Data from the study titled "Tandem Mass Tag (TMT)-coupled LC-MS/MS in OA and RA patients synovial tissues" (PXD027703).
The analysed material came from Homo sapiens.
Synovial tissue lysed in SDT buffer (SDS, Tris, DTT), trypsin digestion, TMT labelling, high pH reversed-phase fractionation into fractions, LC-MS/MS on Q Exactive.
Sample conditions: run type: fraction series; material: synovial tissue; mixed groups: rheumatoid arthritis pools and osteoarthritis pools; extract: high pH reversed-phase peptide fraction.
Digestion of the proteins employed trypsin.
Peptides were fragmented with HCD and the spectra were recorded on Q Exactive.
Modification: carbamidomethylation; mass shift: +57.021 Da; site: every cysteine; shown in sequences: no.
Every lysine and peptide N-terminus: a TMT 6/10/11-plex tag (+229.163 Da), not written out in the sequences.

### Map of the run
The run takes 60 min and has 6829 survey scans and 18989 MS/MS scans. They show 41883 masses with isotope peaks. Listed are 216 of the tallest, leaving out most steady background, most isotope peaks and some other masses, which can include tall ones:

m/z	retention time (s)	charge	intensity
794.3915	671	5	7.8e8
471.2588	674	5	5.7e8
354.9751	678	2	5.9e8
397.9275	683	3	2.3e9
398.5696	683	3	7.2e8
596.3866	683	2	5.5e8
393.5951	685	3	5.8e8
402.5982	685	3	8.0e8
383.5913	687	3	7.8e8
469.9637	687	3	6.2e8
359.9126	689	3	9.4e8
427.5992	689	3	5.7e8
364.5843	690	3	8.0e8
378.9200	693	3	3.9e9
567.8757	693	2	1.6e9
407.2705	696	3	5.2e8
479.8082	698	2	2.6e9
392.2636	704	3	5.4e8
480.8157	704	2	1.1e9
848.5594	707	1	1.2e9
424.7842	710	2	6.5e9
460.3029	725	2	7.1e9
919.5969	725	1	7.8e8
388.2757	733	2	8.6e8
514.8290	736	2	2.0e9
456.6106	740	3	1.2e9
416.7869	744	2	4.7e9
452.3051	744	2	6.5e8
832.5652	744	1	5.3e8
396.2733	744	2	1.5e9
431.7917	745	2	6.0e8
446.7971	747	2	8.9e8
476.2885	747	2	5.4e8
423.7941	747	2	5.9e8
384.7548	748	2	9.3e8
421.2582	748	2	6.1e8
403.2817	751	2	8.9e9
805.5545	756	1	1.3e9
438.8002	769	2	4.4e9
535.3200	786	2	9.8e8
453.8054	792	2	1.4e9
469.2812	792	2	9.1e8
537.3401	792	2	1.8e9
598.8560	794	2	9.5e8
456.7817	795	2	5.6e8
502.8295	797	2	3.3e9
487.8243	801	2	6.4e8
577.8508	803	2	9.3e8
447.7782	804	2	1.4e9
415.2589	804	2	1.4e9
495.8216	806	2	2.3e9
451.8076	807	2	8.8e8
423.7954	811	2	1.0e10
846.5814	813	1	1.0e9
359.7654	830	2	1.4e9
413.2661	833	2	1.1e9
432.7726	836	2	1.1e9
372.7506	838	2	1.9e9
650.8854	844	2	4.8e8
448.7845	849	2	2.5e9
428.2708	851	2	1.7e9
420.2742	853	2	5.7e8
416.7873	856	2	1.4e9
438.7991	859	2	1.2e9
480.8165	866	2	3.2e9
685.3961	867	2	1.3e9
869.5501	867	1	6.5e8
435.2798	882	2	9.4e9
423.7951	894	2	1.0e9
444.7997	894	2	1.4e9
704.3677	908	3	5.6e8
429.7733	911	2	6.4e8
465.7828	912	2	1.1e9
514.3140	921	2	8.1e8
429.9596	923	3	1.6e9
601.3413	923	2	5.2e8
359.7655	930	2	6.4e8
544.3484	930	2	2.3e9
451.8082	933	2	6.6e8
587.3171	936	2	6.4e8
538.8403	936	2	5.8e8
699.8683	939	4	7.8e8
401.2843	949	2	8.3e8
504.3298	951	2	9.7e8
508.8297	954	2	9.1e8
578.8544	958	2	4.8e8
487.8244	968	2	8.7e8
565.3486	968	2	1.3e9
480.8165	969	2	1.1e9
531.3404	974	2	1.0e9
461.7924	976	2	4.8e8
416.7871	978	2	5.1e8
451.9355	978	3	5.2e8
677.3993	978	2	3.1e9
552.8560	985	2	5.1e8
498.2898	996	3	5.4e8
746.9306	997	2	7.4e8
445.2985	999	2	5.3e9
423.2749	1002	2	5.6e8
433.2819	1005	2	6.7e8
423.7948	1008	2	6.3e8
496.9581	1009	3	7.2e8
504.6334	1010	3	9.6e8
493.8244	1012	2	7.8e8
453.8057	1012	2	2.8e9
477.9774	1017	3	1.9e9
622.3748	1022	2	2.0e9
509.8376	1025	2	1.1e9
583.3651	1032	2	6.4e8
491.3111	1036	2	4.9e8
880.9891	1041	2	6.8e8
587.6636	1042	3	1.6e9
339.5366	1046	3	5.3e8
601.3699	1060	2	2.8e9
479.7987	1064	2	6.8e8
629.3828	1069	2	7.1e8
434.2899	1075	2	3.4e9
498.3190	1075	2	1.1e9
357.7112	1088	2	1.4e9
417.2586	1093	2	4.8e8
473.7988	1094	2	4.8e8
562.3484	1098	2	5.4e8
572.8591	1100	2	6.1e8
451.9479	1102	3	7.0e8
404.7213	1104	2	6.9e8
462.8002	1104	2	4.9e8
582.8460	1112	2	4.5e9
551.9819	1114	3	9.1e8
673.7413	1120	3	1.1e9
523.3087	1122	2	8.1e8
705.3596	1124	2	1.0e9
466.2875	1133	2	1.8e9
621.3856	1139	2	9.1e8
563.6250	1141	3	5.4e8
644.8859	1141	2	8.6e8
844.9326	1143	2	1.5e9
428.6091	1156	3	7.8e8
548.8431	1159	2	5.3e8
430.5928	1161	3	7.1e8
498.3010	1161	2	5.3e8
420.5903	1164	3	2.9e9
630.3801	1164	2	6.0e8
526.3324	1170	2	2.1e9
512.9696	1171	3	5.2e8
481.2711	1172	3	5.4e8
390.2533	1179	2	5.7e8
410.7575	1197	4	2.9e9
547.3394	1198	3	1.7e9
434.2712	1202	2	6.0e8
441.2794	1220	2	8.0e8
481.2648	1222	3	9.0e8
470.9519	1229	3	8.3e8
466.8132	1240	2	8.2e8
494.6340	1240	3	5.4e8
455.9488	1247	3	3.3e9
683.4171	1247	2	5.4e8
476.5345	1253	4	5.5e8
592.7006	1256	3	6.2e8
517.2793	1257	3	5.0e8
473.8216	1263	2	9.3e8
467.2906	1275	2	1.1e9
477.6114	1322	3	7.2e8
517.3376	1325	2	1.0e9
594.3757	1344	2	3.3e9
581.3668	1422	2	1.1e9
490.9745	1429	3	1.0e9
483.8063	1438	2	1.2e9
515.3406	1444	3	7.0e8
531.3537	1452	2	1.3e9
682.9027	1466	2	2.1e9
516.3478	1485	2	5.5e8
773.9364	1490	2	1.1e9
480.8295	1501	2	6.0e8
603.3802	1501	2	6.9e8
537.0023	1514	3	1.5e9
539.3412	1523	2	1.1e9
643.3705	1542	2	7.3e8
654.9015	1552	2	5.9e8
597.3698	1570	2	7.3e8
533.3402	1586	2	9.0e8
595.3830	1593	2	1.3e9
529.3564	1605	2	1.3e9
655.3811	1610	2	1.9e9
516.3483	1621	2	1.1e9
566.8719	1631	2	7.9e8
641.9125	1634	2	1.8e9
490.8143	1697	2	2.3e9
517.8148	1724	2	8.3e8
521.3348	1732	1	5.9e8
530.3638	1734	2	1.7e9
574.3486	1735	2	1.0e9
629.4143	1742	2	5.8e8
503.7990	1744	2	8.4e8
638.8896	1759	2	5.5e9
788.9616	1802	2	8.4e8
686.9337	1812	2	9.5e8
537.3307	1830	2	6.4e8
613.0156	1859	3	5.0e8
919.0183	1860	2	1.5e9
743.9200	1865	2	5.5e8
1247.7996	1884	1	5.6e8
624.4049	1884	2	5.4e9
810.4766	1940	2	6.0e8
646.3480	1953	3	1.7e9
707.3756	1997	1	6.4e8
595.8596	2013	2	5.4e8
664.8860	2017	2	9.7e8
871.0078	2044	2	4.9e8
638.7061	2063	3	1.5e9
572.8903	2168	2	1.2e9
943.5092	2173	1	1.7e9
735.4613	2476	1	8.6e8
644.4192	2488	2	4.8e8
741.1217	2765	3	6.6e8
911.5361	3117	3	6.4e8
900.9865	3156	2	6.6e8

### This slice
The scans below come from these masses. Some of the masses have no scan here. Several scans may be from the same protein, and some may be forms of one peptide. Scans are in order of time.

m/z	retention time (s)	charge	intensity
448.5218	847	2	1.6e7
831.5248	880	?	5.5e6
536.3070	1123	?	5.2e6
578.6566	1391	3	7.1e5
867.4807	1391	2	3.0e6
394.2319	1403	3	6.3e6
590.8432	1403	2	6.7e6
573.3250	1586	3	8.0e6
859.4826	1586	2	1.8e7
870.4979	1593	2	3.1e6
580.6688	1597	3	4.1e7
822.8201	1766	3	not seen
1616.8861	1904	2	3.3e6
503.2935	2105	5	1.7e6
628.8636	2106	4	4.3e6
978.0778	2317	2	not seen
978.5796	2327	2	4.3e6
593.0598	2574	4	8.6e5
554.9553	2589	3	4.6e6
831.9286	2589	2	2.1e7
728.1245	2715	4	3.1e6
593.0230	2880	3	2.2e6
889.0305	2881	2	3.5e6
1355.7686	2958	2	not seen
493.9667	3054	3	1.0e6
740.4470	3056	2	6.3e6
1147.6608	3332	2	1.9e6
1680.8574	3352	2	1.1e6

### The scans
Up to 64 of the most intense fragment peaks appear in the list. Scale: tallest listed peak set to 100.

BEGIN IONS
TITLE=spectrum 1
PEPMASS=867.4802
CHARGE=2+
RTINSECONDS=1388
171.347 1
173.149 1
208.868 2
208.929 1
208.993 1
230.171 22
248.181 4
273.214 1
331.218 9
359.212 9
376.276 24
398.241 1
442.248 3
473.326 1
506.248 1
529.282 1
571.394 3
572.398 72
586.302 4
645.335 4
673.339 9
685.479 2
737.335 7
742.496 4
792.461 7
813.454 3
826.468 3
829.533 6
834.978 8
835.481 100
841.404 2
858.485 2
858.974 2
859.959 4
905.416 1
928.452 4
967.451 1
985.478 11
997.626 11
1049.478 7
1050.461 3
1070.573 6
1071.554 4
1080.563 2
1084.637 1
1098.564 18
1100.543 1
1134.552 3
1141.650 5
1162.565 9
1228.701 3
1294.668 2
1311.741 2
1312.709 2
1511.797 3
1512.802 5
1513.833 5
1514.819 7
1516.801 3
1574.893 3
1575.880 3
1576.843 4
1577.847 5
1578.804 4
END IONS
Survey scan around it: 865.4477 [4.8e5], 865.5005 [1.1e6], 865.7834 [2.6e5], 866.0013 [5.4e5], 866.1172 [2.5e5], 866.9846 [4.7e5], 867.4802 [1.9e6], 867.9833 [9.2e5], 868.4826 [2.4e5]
Assignment: EM(+15.99)SGSPASGIPVK
P(correct): 99%
Protein: Complement C4-B (C4B, P0C0L5) (or a close relative)
Peak annotations: 835.481 is precursor-CH4SO(2+); 572.398 is y3; 376.276 is y1; 230.171 is whole tag; 1098.564 is b10-CH4SO; 997.626 is y8; 985.478 is b9-CH4SO; 673.339 is b5-CH4SO; 359.212 is b1; 1162.565 is b10; 331.218 is a1; 737.335 is b5; 1049.478 is b9; 829.533 is y6; 742.496 is y5; 586.302 is b4-CH4SO; 928.452 is b8-CH4SO; 442.248 is b2-CH4SO; 1228.701 is y11; 858.485 is precursor-H2O(2+); 1311.741 is y12-CH4SO; 685.479 is y4; 858.974 is precursor-NH3(2+); 506.248 is b2; 529.282 is b3-CH4SO; 905.416 is b7

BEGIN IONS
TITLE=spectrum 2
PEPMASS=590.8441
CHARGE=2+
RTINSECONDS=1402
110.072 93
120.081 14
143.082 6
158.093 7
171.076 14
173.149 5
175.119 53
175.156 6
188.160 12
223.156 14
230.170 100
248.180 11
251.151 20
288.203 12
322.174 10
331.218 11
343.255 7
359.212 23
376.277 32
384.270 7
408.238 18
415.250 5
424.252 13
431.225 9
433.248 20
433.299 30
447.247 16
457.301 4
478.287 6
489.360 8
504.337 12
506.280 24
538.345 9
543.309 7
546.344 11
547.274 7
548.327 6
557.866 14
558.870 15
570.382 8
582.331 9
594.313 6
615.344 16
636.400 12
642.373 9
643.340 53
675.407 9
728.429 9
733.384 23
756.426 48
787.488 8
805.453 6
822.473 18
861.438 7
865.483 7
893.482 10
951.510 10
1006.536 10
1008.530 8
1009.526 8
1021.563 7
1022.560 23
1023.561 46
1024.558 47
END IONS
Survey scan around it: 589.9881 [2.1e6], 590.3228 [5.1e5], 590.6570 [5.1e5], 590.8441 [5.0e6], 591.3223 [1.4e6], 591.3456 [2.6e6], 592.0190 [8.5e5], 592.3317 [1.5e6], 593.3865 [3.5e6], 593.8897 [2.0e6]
Assignment: EFHLHLR
P(correct): 99%
Protein: Complement C4-B (C4B, P0C0L5) (or a close relative)
Peak annotations: 230.170 is whole tag; 110.072 is H immonium; 175.119 is y1; 643.340 is b3; 756.426 is b4; 506.280 is b2; 359.212 is b1; 251.151 is int. HL; 408.238 is y3-NH3; 822.473 is y6; 447.247 is b5(2+); 615.344 is a3; 120.081 is F immonium; 223.156 is int. HL-CO; 288.203 is y2; 331.218 is a1; 893.482 is b5; 582.331 is precursor-NH3(2+); 728.429 is a4; 675.407 is y5; 538.345 is y4; 865.483 is a5; 158.093 is y1-NH3; 805.453 is y6-NH3; 478.287 is a2

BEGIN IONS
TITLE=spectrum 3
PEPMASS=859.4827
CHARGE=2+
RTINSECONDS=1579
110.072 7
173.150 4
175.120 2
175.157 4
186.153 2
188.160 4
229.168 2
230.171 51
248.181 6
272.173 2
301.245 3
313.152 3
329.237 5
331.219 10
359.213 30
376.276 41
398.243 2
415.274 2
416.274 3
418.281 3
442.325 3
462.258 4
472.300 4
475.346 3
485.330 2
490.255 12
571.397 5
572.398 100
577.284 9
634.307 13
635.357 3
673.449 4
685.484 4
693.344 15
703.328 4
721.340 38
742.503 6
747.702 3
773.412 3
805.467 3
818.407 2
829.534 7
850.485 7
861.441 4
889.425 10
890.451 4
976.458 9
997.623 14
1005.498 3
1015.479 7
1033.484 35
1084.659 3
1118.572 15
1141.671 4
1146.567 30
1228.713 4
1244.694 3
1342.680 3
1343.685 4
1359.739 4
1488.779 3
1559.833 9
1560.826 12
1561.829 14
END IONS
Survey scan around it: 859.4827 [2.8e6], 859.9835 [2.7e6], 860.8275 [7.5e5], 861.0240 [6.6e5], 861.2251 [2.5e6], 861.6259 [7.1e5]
Compared with scan 1, the neutral mass is about 15.99 Da lighter. Shared peaks include that scan's b1, y1, y3, y4, y5, y6, y8 and y11. Shifted by that mass: that scan's b2 to 490.255, b5 to 721.340, b7 to 889.425, b9 to 1033.484, b10 to 1146.567.
Assignment: EMSGSPASGIPVK
P(correct): 99%
Protein: Complement C4-B (C4B, P0C0L5) (or a close relative)
Peak annotations: 572.398 is y3; 230.171 is whole tag; 376.276 is y1; 721.340 is b5; 1033.484 is b9; 1146.567 is b10; 359.213 is b1; 693.344 is a5; 1118.572 is a10; 997.623 is y8; 634.307 is b4; 490.255 is b2; 889.425 is b7; 331.219 is a1; 577.284 is b3; 976.458 is b8; 829.534 is y6; 1015.479 is b9-H2O; 850.485 is precursor-H2O(2+); 742.503 is y5; 1228.713 is y11; 462.258 is a2; 685.484 is y4; 703.328 is b5-H2O; 1141.671 is y10; 1359.739 is y12; 1343.685 is b12 13C; 1342.680 is b12; 313.152 is int. GSPA; 1084.659 is y9; 475.346 is y2; 415.274 is y6(2+)

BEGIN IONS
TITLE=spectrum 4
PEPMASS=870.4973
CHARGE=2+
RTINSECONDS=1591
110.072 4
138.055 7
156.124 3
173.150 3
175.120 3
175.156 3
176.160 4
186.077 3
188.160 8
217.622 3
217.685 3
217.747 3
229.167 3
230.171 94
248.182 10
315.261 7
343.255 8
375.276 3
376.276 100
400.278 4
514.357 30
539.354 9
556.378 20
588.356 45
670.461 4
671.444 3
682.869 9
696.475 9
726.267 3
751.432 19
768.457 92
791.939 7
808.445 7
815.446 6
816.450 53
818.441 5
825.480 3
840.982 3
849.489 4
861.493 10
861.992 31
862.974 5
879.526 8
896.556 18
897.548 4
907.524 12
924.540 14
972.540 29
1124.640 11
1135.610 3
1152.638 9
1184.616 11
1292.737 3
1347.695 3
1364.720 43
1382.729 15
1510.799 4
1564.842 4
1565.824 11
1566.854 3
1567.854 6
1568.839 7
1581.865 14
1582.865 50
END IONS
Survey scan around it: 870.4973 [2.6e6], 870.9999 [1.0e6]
Assignment: LGRPDGVPMPDK
P(correct): 99%
Protein: Phosphoglycerate kinase 1 (PGK1, P00558) (or a close relative)
Peak annotations: 376.276 is y1; 230.171 is whole tag; 768.457 is b5; 816.450 is y5; 588.356 is y3; 1364.720 is b11; 861.992 is precursor-NH3(2+); 972.540 is y7; 556.378 is b3; 751.432 is b5-NH3; 896.556 is a7; 924.540 is b7; 907.524 is b7-NH3; 1184.616 is y9; 1124.640 is a9; 861.493 is precursor-H2O(2+); 1152.638 is b9; 682.869 is b11(2+); 539.354 is b3-NH3; 343.255 is b1; 808.445 is b6-NH3; 315.261 is a1; 400.278 is b2; 825.480 is b6; 1347.695 is b11-NH3; 1135.610 is b9-NH3

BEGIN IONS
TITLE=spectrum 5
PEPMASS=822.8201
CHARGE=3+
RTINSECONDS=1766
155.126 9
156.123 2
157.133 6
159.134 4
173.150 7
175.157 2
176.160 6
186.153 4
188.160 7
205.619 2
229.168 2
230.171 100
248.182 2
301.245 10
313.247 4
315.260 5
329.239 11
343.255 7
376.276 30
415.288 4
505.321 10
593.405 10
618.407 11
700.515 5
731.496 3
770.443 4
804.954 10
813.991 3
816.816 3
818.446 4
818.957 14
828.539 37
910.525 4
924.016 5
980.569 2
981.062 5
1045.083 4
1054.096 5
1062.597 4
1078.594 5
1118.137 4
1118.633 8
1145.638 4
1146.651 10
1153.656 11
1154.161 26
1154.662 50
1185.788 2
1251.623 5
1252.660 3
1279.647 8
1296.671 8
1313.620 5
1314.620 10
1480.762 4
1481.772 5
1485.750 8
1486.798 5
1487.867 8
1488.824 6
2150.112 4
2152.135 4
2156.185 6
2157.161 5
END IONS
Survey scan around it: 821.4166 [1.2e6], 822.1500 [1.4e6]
Assignment: not identified

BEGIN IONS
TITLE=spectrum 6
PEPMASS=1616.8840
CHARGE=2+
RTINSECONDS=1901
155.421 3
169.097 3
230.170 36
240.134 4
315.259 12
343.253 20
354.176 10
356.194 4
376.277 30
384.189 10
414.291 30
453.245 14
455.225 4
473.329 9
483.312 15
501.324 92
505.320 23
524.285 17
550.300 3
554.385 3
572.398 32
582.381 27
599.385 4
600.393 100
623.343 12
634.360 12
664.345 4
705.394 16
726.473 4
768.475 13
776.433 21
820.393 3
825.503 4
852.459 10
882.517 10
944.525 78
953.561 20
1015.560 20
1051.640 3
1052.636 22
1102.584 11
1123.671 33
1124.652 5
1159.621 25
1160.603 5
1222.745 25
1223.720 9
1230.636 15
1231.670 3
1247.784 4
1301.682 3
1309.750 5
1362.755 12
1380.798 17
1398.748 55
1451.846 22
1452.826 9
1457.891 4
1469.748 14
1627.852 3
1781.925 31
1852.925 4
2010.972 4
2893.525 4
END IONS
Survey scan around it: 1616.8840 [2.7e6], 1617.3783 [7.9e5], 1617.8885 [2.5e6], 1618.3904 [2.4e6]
Assignment: LASVPAGGAVAVSAAPGSAAPAAGSAPAAAEEK
P(correct): 99%
Protein: Large ribosomal subunit protein P2 (RPLP2, P05387)
Peak annotations: 600.393 is b4; 501.324 is b3; 944.525 is y7; 1398.748 is y13; 230.170 is whole tag; 1123.671 is b11; 572.398 is a4; 1781.925 is y18; 414.291 is b2; 376.277 is y1; 582.381 is b4-H2O; 1222.745 is b12; 1159.621 is y10; 505.320 is y2; 1052.636 is b10; 1451.846 is b15; 776.433 is y5; 953.561 is b9; 1015.560 is y8; 343.253 is b1; 1380.798 is b14; 705.394 is y4; 483.312 is b3-H2O; 1230.636 is y11; 453.245 is int. PAGGAV; 768.475 is b6; 315.259 is a1; 634.360 is y3; 1102.584 is y9; 882.517 is b8; 354.176 is int. PAGGA; 384.189 is int. PGSAA; 473.329 is a3; 1309.750 is b13; 455.225 is int. PAAGSA; 240.134 is int. AAP; 1852.925 is y19; 825.503 is b7; 1627.852 is y16; 1301.682 is y12; 169.097 is int. PA

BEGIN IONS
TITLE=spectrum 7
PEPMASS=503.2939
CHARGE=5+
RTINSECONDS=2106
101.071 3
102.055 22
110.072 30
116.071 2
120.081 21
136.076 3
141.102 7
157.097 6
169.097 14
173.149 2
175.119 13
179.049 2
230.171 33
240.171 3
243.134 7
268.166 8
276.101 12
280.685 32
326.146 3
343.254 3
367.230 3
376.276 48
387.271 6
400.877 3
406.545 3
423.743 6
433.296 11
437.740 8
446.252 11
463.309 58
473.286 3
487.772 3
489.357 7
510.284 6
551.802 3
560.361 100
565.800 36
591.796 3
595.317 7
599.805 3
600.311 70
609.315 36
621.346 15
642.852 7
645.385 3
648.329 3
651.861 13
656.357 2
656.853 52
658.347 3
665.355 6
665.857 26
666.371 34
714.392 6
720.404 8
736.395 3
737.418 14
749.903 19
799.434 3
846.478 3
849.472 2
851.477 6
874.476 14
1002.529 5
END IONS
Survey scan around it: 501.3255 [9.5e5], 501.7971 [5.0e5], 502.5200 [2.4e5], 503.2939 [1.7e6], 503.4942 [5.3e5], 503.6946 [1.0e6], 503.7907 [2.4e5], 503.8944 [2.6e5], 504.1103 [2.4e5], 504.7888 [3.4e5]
Assignment: HALDAHQQSIPAVLEIPSK
P(correct): 99%
Protein: V-type proton ATPase subunit F (ATP6V1F, Q16864)
Peak annotations: 560.361 is y3; 600.311 is b9-H2O(2+); 463.309 is y2; 656.853 is b10-H2O(2+); 376.276 is y1; 565.800 is b8(2+); 609.315 is b9(2+); 230.171 is whole tag; 280.685 is y3(2+); 110.072 is H immonium; 665.857 is b10(2+); 102.055 is E immonium; 749.903 is b12(2+); 737.418 is b5; 874.476 is b6; 169.097 is int. PA; 437.740 is b6(2+); 268.166 is int. PAV; 141.102 is int. PA-CO; 243.134 is int. LE; 1002.529 is b7; 846.478 is a6; 101.071 is Q immonium; 799.434 is b13(2+); 406.545 is b9(3+); 367.230 is b1

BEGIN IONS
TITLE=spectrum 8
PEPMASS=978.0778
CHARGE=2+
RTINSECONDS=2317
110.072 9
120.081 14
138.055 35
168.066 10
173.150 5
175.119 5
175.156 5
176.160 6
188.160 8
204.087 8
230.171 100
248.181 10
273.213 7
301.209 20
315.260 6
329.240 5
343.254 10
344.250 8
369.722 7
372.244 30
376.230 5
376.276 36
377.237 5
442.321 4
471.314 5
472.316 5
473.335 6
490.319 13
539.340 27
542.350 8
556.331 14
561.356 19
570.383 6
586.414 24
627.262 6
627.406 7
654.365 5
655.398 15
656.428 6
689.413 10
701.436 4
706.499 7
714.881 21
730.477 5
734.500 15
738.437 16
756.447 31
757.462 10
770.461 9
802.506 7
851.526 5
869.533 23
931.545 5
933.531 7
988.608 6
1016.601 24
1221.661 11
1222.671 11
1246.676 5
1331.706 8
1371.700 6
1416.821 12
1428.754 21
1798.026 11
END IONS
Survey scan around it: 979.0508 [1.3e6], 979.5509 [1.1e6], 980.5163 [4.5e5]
Assignment: FKPEELVDYK
P(correct): 99%
Protein: Isoform 3 of Nucleoside diphosphate kinase B (NME2, P22392-2) (or a close relative)
Peak annotations: 230.171 is whole tag; 376.276 is y1; 539.340 is y2; 734.500 is b2; 120.081 is F immonium; 1416.821 is b8; 1222.671 is y8 13C; 1221.661 is y8; 706.499 is a2; 377.237 is b1; 654.365 is y3

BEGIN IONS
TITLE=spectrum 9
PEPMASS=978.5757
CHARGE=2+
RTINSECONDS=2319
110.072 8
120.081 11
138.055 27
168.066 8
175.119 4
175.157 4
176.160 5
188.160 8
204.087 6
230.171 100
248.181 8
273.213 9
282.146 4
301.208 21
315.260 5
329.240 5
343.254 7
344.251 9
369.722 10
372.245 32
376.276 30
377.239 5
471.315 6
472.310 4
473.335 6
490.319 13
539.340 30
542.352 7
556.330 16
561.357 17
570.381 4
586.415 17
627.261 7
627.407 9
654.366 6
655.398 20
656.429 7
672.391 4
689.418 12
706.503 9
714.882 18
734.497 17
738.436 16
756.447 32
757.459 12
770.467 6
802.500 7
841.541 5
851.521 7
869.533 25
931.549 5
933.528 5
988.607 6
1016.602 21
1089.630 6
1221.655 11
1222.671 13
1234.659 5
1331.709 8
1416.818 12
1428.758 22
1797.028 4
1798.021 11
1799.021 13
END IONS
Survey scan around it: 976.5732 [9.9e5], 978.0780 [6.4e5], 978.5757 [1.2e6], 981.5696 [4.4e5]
Assignment: FKPEELVDYK isolated at M+1
P(correct): 99%
Protein: Isoform 3 of Nucleoside diphosphate kinase B (NME2, P22392-2) (or a close relative)
Peak annotations: 230.171 is whole tag; 539.340 is y2; 376.276 is y1; 734.497 is b2; 1416.818 is b8; 1221.655 is y8; 120.081 is F immonium; 706.503 is a2; 654.366 is y3; 1089.630 is b5; 377.239 is b1

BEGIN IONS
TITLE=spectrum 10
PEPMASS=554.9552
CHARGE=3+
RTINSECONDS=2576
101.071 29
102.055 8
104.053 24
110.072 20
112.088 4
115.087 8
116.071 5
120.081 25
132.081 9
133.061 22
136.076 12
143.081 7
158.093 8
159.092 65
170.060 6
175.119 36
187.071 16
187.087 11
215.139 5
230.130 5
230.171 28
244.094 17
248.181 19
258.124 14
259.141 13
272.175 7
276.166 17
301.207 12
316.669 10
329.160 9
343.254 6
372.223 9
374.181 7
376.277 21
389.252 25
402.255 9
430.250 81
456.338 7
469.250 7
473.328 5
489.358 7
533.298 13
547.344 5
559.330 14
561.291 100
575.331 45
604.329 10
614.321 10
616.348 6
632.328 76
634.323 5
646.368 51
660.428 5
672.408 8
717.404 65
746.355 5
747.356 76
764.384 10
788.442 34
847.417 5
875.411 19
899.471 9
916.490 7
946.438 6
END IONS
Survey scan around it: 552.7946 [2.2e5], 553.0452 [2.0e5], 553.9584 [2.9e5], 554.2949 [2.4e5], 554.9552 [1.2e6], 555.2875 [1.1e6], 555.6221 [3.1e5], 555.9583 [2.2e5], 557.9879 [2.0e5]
Assignment: AEMADQAAAWLTR
P(correct): 99%
Protein: Complement C4-B (C4B, P0C0L5)
Peak annotations: 561.291 is b3; 430.250 is b2; 747.356 is b5; 632.328 is b4; 717.404 is y6; 159.092 is W immonium; 646.368 is y5; 575.331 is y4; 175.119 is y1; 788.442 is y7; 101.071 is Q immonium; 230.171 is whole tag; 389.252 is y3; 104.053 is M immonium; 875.411 is b6; 276.166 is y2; 244.094 is int. DQ; 187.071 is int. AD; 258.124 is int. AW; 533.298 is a3; 259.141 is y2-NH3; 301.207 is b1; 614.321 is b4-H2O; 604.329 is a4; 402.255 is a2; 899.471 is y8-NH3; 329.160 is int. AAW; 372.223 is y3-NH3; 115.087 is int. AA-CO; 102.055 is E immonium; 158.093 is y1-NH3; 143.081 is int. AA; 847.417 is a6; 215.139 is int. LT; 230.130 is int. AW-CO; 112.088 is R-NH3 immonium

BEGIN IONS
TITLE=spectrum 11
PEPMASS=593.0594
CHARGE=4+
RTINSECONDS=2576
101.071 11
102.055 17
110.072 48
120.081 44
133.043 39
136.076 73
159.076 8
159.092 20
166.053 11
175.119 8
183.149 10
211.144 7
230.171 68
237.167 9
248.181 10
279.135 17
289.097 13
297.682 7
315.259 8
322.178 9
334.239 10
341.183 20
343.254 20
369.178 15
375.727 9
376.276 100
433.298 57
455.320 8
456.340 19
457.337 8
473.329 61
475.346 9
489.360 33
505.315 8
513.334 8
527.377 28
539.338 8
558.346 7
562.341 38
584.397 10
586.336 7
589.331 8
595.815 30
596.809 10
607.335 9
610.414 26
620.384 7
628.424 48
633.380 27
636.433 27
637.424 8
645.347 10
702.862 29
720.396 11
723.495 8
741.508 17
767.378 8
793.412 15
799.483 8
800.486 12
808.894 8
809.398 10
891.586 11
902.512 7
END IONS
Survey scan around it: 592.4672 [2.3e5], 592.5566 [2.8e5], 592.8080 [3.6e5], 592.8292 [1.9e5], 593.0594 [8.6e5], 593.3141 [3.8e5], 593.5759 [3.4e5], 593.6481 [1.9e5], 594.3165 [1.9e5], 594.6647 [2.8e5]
Assignment: LLATLCSAEVCQCAEGK isolated at M+1
P(correct): 99%
Protein: Complement C4-B (C4B, P0C0L5) (or a close relative)
Peak annotations: 376.276 is y1; 230.171 is whole tag; 433.298 is y2; 628.424 is b4; 133.043 is C(cam) immonium; 562.341 is y3; 527.377 is b3; 633.380 is y4; 610.414 is b4-H2O; 343.254 is b1; 456.340 is b2; 741.508 is b5; 102.055 is E immonium; 793.412 is y5; 101.071 is Q immonium; 723.495 is b5-H2O; 315.259 is a1

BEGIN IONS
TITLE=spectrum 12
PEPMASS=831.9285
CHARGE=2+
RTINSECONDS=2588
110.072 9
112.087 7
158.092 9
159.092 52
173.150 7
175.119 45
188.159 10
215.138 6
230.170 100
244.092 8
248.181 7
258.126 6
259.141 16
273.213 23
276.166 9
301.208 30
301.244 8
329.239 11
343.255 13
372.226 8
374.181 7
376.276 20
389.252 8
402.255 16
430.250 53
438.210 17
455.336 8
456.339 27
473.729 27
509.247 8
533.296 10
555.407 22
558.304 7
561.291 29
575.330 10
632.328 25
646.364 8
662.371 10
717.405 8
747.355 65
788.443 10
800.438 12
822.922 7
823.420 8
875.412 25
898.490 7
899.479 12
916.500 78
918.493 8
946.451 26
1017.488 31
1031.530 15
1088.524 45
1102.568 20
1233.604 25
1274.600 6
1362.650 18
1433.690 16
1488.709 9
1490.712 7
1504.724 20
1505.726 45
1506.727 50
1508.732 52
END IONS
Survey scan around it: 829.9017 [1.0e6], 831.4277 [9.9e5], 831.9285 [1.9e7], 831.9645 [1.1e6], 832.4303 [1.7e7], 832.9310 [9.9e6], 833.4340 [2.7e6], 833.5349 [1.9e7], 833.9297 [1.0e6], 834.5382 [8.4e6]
Same neutral mass as scan 10, at another charge and at about the same time. Recurring here: that scan's b6, y1, y2, y3, y4, y5, y6 and y7.
Assignment: AEMADQAAAWLTR
P(correct): 99%
Protein: Complement C4-B (C4B, P0C0L5)
Peak annotations: 230.170 is whole tag; 916.500 is y8; 747.355 is b5; 430.250 is b2; 159.092 is W immonium; 175.119 is y1; 1088.524 is b9; 1017.488 is b8; 301.208 is b1; 561.291 is b3; 946.451 is b7; 632.328 is b4; 875.412 is b6; 1233.604 is y11; 273.213 is a1; 1102.568 is y10; 1362.650 is y12; 402.255 is a2; 259.141 is y2-NH3; 1031.530 is y9; 899.479 is y8-NH3; 788.443 is y7; 533.296 is a3; 575.330 is y4; 158.092 is y1-NH3; 276.166 is y2; 717.405 is y6; 823.420 is precursor-NH3(2+); 372.226 is y3-NH3; 389.252 is y3; 646.364 is y5; 244.092 is int. DQ; 822.922 is precursor-H2O(2+); 558.304 is y4-NH3; 898.490 is y8-H2O; 112.087 is R-NH3 immonium; 258.126 is int. AW; 1274.600 is b10; 215.138 is int. LT

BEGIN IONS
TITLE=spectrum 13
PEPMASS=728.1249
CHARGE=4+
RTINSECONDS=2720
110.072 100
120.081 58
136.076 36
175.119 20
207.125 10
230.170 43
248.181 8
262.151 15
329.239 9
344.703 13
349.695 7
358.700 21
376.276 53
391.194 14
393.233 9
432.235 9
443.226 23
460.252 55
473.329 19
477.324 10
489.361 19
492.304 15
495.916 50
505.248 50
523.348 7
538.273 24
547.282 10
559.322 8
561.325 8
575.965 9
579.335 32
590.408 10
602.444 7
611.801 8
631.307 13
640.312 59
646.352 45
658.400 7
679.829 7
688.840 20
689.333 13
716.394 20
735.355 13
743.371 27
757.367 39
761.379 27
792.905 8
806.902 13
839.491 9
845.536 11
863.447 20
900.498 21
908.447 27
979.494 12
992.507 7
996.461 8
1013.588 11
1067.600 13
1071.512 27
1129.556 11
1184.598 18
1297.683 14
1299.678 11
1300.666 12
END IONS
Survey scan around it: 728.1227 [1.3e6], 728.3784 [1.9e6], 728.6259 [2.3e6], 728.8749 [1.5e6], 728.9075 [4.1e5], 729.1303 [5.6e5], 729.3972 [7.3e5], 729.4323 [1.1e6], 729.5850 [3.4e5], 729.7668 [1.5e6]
Assignment: YVSHFETEGPHVLLYFDSVPTSR
P(correct): 99%
Protein: Complement C4-B (C4B, P0C0L5) (or a close relative)
Peak annotations: 110.072 is H immonium; 640.312 is b9(2+); 120.081 is F immonium; 460.252 is y4; 505.248 is b11(3+); 646.352 is y6; 230.170 is whole tag; 757.367 is b11(2+); 136.076 is Y immonium; 579.335 is b3; 743.371 is y7-H2O; 1071.512 is y9; 908.447 is y8; 761.379 is y7; 538.273 is b12(3+); 443.226 is y4-NH3; 358.700 is b4(2+); 688.840 is b10(2+); 716.394 is b4; 175.119 is y1; 1184.598 is y10; 262.151 is y2; 492.304 is b2; 1297.683 is y11; 631.307 is b9-H2O(2+); 806.902 is b12(2+); 547.282 is b7(2+); 575.965 is b13(3+); 432.235 is b5(2+); 393.233 is b1; 611.801 is b8(2+); 559.322 is y5; 561.325 is b3-H2O; 679.829 is b10-H2O(2+); 992.507 is b6; 349.695 is b4-H2O(2+)

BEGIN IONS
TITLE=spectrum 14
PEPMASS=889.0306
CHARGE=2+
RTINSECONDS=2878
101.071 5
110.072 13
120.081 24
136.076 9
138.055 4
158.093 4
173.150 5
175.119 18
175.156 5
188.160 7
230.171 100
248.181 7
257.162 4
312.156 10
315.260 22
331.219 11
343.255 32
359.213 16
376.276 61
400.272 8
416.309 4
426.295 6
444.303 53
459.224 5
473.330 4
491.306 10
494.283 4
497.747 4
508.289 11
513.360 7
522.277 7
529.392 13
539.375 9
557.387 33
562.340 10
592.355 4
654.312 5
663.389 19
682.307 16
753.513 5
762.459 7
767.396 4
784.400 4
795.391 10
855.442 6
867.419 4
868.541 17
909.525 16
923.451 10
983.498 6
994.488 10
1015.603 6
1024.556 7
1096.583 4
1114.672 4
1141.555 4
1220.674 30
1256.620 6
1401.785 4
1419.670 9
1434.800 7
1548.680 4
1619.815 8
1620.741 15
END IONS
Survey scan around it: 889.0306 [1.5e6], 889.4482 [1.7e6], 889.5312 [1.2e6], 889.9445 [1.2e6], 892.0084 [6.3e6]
Assignment: ITLPVDFVTADK
P(correct): 99%
Protein: Phosphoglycerate kinase 1 (PGK1, P00558)
Peak annotations: 230.171 is whole tag; 376.276 is y1; 444.303 is b2; 557.387 is b3; 343.255 is b1; 1220.674 is y9; 120.081 is F immonium; 315.260 is a1; 663.389 is y4; 868.541 is b6; 909.525 is y6; 529.392 is a3; 562.340 is y3; 312.156 is int. PVD; 491.306 is y2; 539.375 is b3-H2O; 762.459 is y5; 1434.800 is y11; 1024.556 is y7; 426.295 is b2-H2O; 1015.603 is b7; 459.224 is int. PVDF; 753.513 is b5; 1114.672 is b8; 416.309 is a2; 1401.785 is b11
Another precursor seems to contribute: EYCIQAFESFVR (2+), giving 175.119 is y1; 508.289 is y4; 522.277 is b2; 682.307 is b3; 784.400 is y6; 795.391 is b4; 855.442 is y7; 923.451 is b5; 983.498 is y8; 994.488 is b6; 1096.583 is y9; 1141.555 is b7; 1419.670 is y11

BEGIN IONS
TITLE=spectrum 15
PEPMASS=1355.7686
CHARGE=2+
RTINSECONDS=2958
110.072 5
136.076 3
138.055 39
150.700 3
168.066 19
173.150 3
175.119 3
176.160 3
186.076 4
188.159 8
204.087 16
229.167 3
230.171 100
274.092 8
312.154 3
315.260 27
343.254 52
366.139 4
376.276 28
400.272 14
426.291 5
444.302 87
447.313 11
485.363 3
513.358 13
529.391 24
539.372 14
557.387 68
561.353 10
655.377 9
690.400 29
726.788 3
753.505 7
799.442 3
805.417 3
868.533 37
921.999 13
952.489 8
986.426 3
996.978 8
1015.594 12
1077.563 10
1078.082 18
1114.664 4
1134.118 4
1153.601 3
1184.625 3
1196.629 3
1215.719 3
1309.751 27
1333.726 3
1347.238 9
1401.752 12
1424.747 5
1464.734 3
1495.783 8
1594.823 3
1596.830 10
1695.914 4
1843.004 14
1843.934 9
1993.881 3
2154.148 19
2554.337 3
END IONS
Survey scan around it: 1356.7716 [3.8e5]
Against scan 14, this peptide measures about 933.48 Da heavier. Recurring here: scan 14's b1, b2, b3, b5, b6, b7, b8 and y1. Moved by the same mass: that scan's y5 to 1695.914 (y11 here), y6 to 1843.004 (y12 here), y9 to 2154.148 (y15 here).
Assignment: ITLPVDFVTADKFDENAK
P(correct): 99%
Protein: Phosphoglycerate kinase 1 (PGK1, P00558)
Peak annotations: 230.171 is whole tag; 444.302 is b2; 557.387 is b3; 343.254 is b1; 868.533 is b6; 690.400 is y4; 376.276 is y1; 1309.751 is y7; 315.260 is a1; 529.391 is a3; 2154.148 is y15; 539.372 is b3-H2O; 1843.004 is y12; 921.999 is y12(2+); 1015.594 is b7; 447.313 is y2; 1077.563 is y15(2+); 561.353 is y3; 1347.238 is precursor-NH3(2+); 952.489 is y6; 753.505 is b5; 426.291 is b2-H2O; 1114.664 is b8; 1695.914 is y11; 1134.118 is y16(2+); 312.154 is int. PVD; 805.417 is y5; 1215.719 is b9; 1184.625 is y17(2+)

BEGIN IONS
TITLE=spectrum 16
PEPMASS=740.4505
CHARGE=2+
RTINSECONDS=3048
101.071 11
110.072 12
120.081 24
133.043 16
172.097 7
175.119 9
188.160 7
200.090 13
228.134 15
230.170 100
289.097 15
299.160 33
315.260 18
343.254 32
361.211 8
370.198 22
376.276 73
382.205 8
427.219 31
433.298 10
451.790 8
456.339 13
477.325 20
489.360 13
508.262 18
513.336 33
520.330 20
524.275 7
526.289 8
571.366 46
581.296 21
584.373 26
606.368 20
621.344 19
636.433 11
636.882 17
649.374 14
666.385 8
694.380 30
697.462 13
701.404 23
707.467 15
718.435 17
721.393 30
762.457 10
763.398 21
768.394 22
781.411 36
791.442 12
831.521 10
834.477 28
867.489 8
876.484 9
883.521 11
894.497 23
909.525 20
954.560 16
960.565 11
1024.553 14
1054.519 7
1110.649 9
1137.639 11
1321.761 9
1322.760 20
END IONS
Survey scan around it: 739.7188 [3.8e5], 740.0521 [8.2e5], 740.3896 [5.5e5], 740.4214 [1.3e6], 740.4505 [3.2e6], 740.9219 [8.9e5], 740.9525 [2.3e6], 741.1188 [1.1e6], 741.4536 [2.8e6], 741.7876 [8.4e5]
Assignment: LIDFLESGK
P(correct): 90%
Protein: Probable ATP-dependent RNA helicase DDX17 (DDX17, Q92841)
Peak annotations: 230.170 is whole tag; 376.276 is y1; 571.366 is b3; 343.254 is b1; 120.081 is F immonium; 909.525 is y6; 520.330 is y3; 315.260 is a1; 718.435 is b4; 1024.553 is y7; 649.374 is y4; 456.339 is b2; 1137.639 is y8; 960.565 is b6; 762.457 is y5; 831.521 is b5; 433.298 is y2

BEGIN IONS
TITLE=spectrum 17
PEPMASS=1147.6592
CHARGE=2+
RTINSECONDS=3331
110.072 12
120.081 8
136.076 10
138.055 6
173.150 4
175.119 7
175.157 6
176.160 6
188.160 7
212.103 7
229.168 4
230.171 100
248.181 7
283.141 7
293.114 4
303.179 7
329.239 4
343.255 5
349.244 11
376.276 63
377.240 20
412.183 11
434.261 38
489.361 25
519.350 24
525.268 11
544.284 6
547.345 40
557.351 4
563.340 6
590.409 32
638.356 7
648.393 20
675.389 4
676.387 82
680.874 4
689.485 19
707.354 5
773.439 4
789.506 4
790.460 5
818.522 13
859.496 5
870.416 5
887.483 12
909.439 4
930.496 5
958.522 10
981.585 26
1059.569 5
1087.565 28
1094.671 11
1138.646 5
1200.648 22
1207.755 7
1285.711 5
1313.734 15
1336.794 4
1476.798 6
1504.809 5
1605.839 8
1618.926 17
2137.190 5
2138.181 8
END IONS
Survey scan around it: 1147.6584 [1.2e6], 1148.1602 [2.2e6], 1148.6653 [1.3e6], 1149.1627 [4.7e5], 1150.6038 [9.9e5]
Assignment: FGIEPNAELIYEVTLK
P(correct): 99%
Protein: Peptidyl-prolyl cis-trans isomerase FKBP5 (FKBP5, Q13451)
Peak annotations: 230.171 is whole tag; 676.387 is b4; 376.276 is y1; 547.345 is b3; 434.261 is b2; 590.409 is y3; 1087.565 is b8; 981.585 is y6; 489.361 is y2; 519.350 is a3; 1200.648 is b9; 648.393 is a4; 377.240 is b1; 1618.926 is y12; 1313.734 is b10; 818.522 is y5; 887.483 is b6; 412.183 is int. EPNA; 349.244 is a1; 525.268 is int. PNAEL; 1094.671 is y7; 136.076 is Y immonium; 958.522 is b7; 1605.839 is b12; 120.081 is F immonium; 638.356 is int. PNAELI; 283.141 is int. PNA; 1207.755 is y8; 212.103 is int. PN; 1476.798 is b11; 1059.569 is a8; 1138.646 is precursor-H2O(2+); 1336.794 is y9; 293.114 is int. YE; 773.439 is b5

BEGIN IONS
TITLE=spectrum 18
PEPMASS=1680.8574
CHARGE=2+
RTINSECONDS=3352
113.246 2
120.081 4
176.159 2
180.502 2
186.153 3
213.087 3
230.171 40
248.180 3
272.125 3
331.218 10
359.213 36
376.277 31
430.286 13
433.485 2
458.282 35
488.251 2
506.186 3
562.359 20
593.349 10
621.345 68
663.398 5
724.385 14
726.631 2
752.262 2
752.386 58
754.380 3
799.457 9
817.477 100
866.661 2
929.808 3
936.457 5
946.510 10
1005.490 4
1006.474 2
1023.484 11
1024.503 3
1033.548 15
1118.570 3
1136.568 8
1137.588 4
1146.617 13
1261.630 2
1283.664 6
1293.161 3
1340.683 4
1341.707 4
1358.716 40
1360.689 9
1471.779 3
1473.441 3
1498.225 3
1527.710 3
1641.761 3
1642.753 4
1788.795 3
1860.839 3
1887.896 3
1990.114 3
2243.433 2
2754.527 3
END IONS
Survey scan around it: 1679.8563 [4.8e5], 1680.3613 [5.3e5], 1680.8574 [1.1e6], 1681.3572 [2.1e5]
Assignment: EVYMPSSIFQDDFVIPDISEPGTWK isolated at M+2
P(correct): 99%
Protein: Complement C4-B (C4B, P0C0L5) (or a close relative)
Peak annotations: 817.477 is y5; 621.345 is b3; 752.386 is b4; 1358.716 is y10; 230.171 is whole tag; 359.213 is b1; 458.282 is b2; 376.277 is y1; 562.359 is y2; 1033.548 is y7; 724.385 is a4; 1146.617 is y8; 430.286 is a2; 1023.484 is b7; 593.349 is a3; 331.218 is a1; 946.510 is y6; 799.457 is y5-H2O; 1360.689 is y22-H2O(2+); 1136.568 is b8; 1283.664 is b9; 936.457 is b6; 663.398 is y3; 1642.753 is b12 13C; 1340.683 is y10-H2O; 120.081 is F immonium; 1341.707 is y10-NH3; 1005.490 is b7-H2O; 1471.779 is y11; 506.186 is int. FQDD; 1641.761 is b12; 213.087 is int. PD; 272.125 is int. PSS; 1118.570 is b8-H2O; 1887.896 is b14

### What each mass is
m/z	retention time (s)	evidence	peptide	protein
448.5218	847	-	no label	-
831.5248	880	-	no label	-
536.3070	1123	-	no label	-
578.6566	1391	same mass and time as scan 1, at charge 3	EM(+15.99)SGSPASGIPVK	C4B (or a close relative)
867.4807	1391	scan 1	EM(+15.99)SGSPASGIPVK	C4B (or a close relative)
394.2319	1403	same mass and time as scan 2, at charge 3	EFHLHLR	C4B (or a close relative)
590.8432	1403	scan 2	EFHLHLR	C4B (or a close relative)
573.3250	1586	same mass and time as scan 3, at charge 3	EMSGSPASGIPVK	C4B (or a close relative)
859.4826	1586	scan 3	EMSGSPASGIPVK	C4B (or a close relative)
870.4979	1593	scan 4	LGRPDGVPMPDK	PGK1 (or a close relative)
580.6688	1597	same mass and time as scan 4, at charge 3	LGRPDGVPMPDK	PGK1 (or a close relative)
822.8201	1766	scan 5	no label	-
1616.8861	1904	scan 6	LASVPAGGAVAVSAAPGSAAPAAGSAPAAAEEK	RPLP2
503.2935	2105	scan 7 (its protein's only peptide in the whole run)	HALDAHQQSIPAVLEIPSK	ATP6V1F (rests on one peptide)
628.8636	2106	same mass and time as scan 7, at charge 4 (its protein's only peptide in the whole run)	HALDAHQQSIPAVLEIPSK	ATP6V1F (rests on one peptide)
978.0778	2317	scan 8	FKPEELVDYK	NME2 (or a close relative)
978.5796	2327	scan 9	FKPEELVDYK isolated at M+1	NME2 (or a close relative)
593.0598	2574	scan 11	LLATLCSAEVCQCAEGK isolated at M+1	C4B (or a close relative)
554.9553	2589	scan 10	AEMADQAAAWLTR	C4B
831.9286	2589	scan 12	AEMADQAAAWLTR	C4B
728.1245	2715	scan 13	YVSHFETEGPHVLLYFDSVPTSR	C4B (or a close relative)
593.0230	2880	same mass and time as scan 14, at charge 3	ITLPVDFVTADK	PGK1
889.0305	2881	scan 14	ITLPVDFVTADK	PGK1
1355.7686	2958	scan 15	ITLPVDFVTADKFDENAK	PGK1
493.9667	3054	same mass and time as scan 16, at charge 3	LIDFLESGK	DDX17
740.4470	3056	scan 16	LIDFLESGK	DDX17
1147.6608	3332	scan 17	FGIEPNAELIYEVTLK	FKBP5
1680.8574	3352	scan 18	EVYMPSSIFQDDFVIPDISEPGTWK isolated at M+2	C4B (or a close relative)

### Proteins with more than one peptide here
- Scans 1, 2, 3, 10, 11, 12, 13 and 18: 6 peptides of Complement C4-B (C4B, P0C0L5). These scans cover residues 190-214, 392-404, 832-838, 1279-1291, 1511-1533 and 1578-1594 of its 1744 residues. 5 of the peptides could also come from a close relative.
- Scans 4, 14 and 15: 3 peptides of Phosphoglycerate kinase 1 (PGK1, P00558). These scans cover residues 64-75 and 280-297 of its 417 residues. 1 of the peptides could also come from a close relative.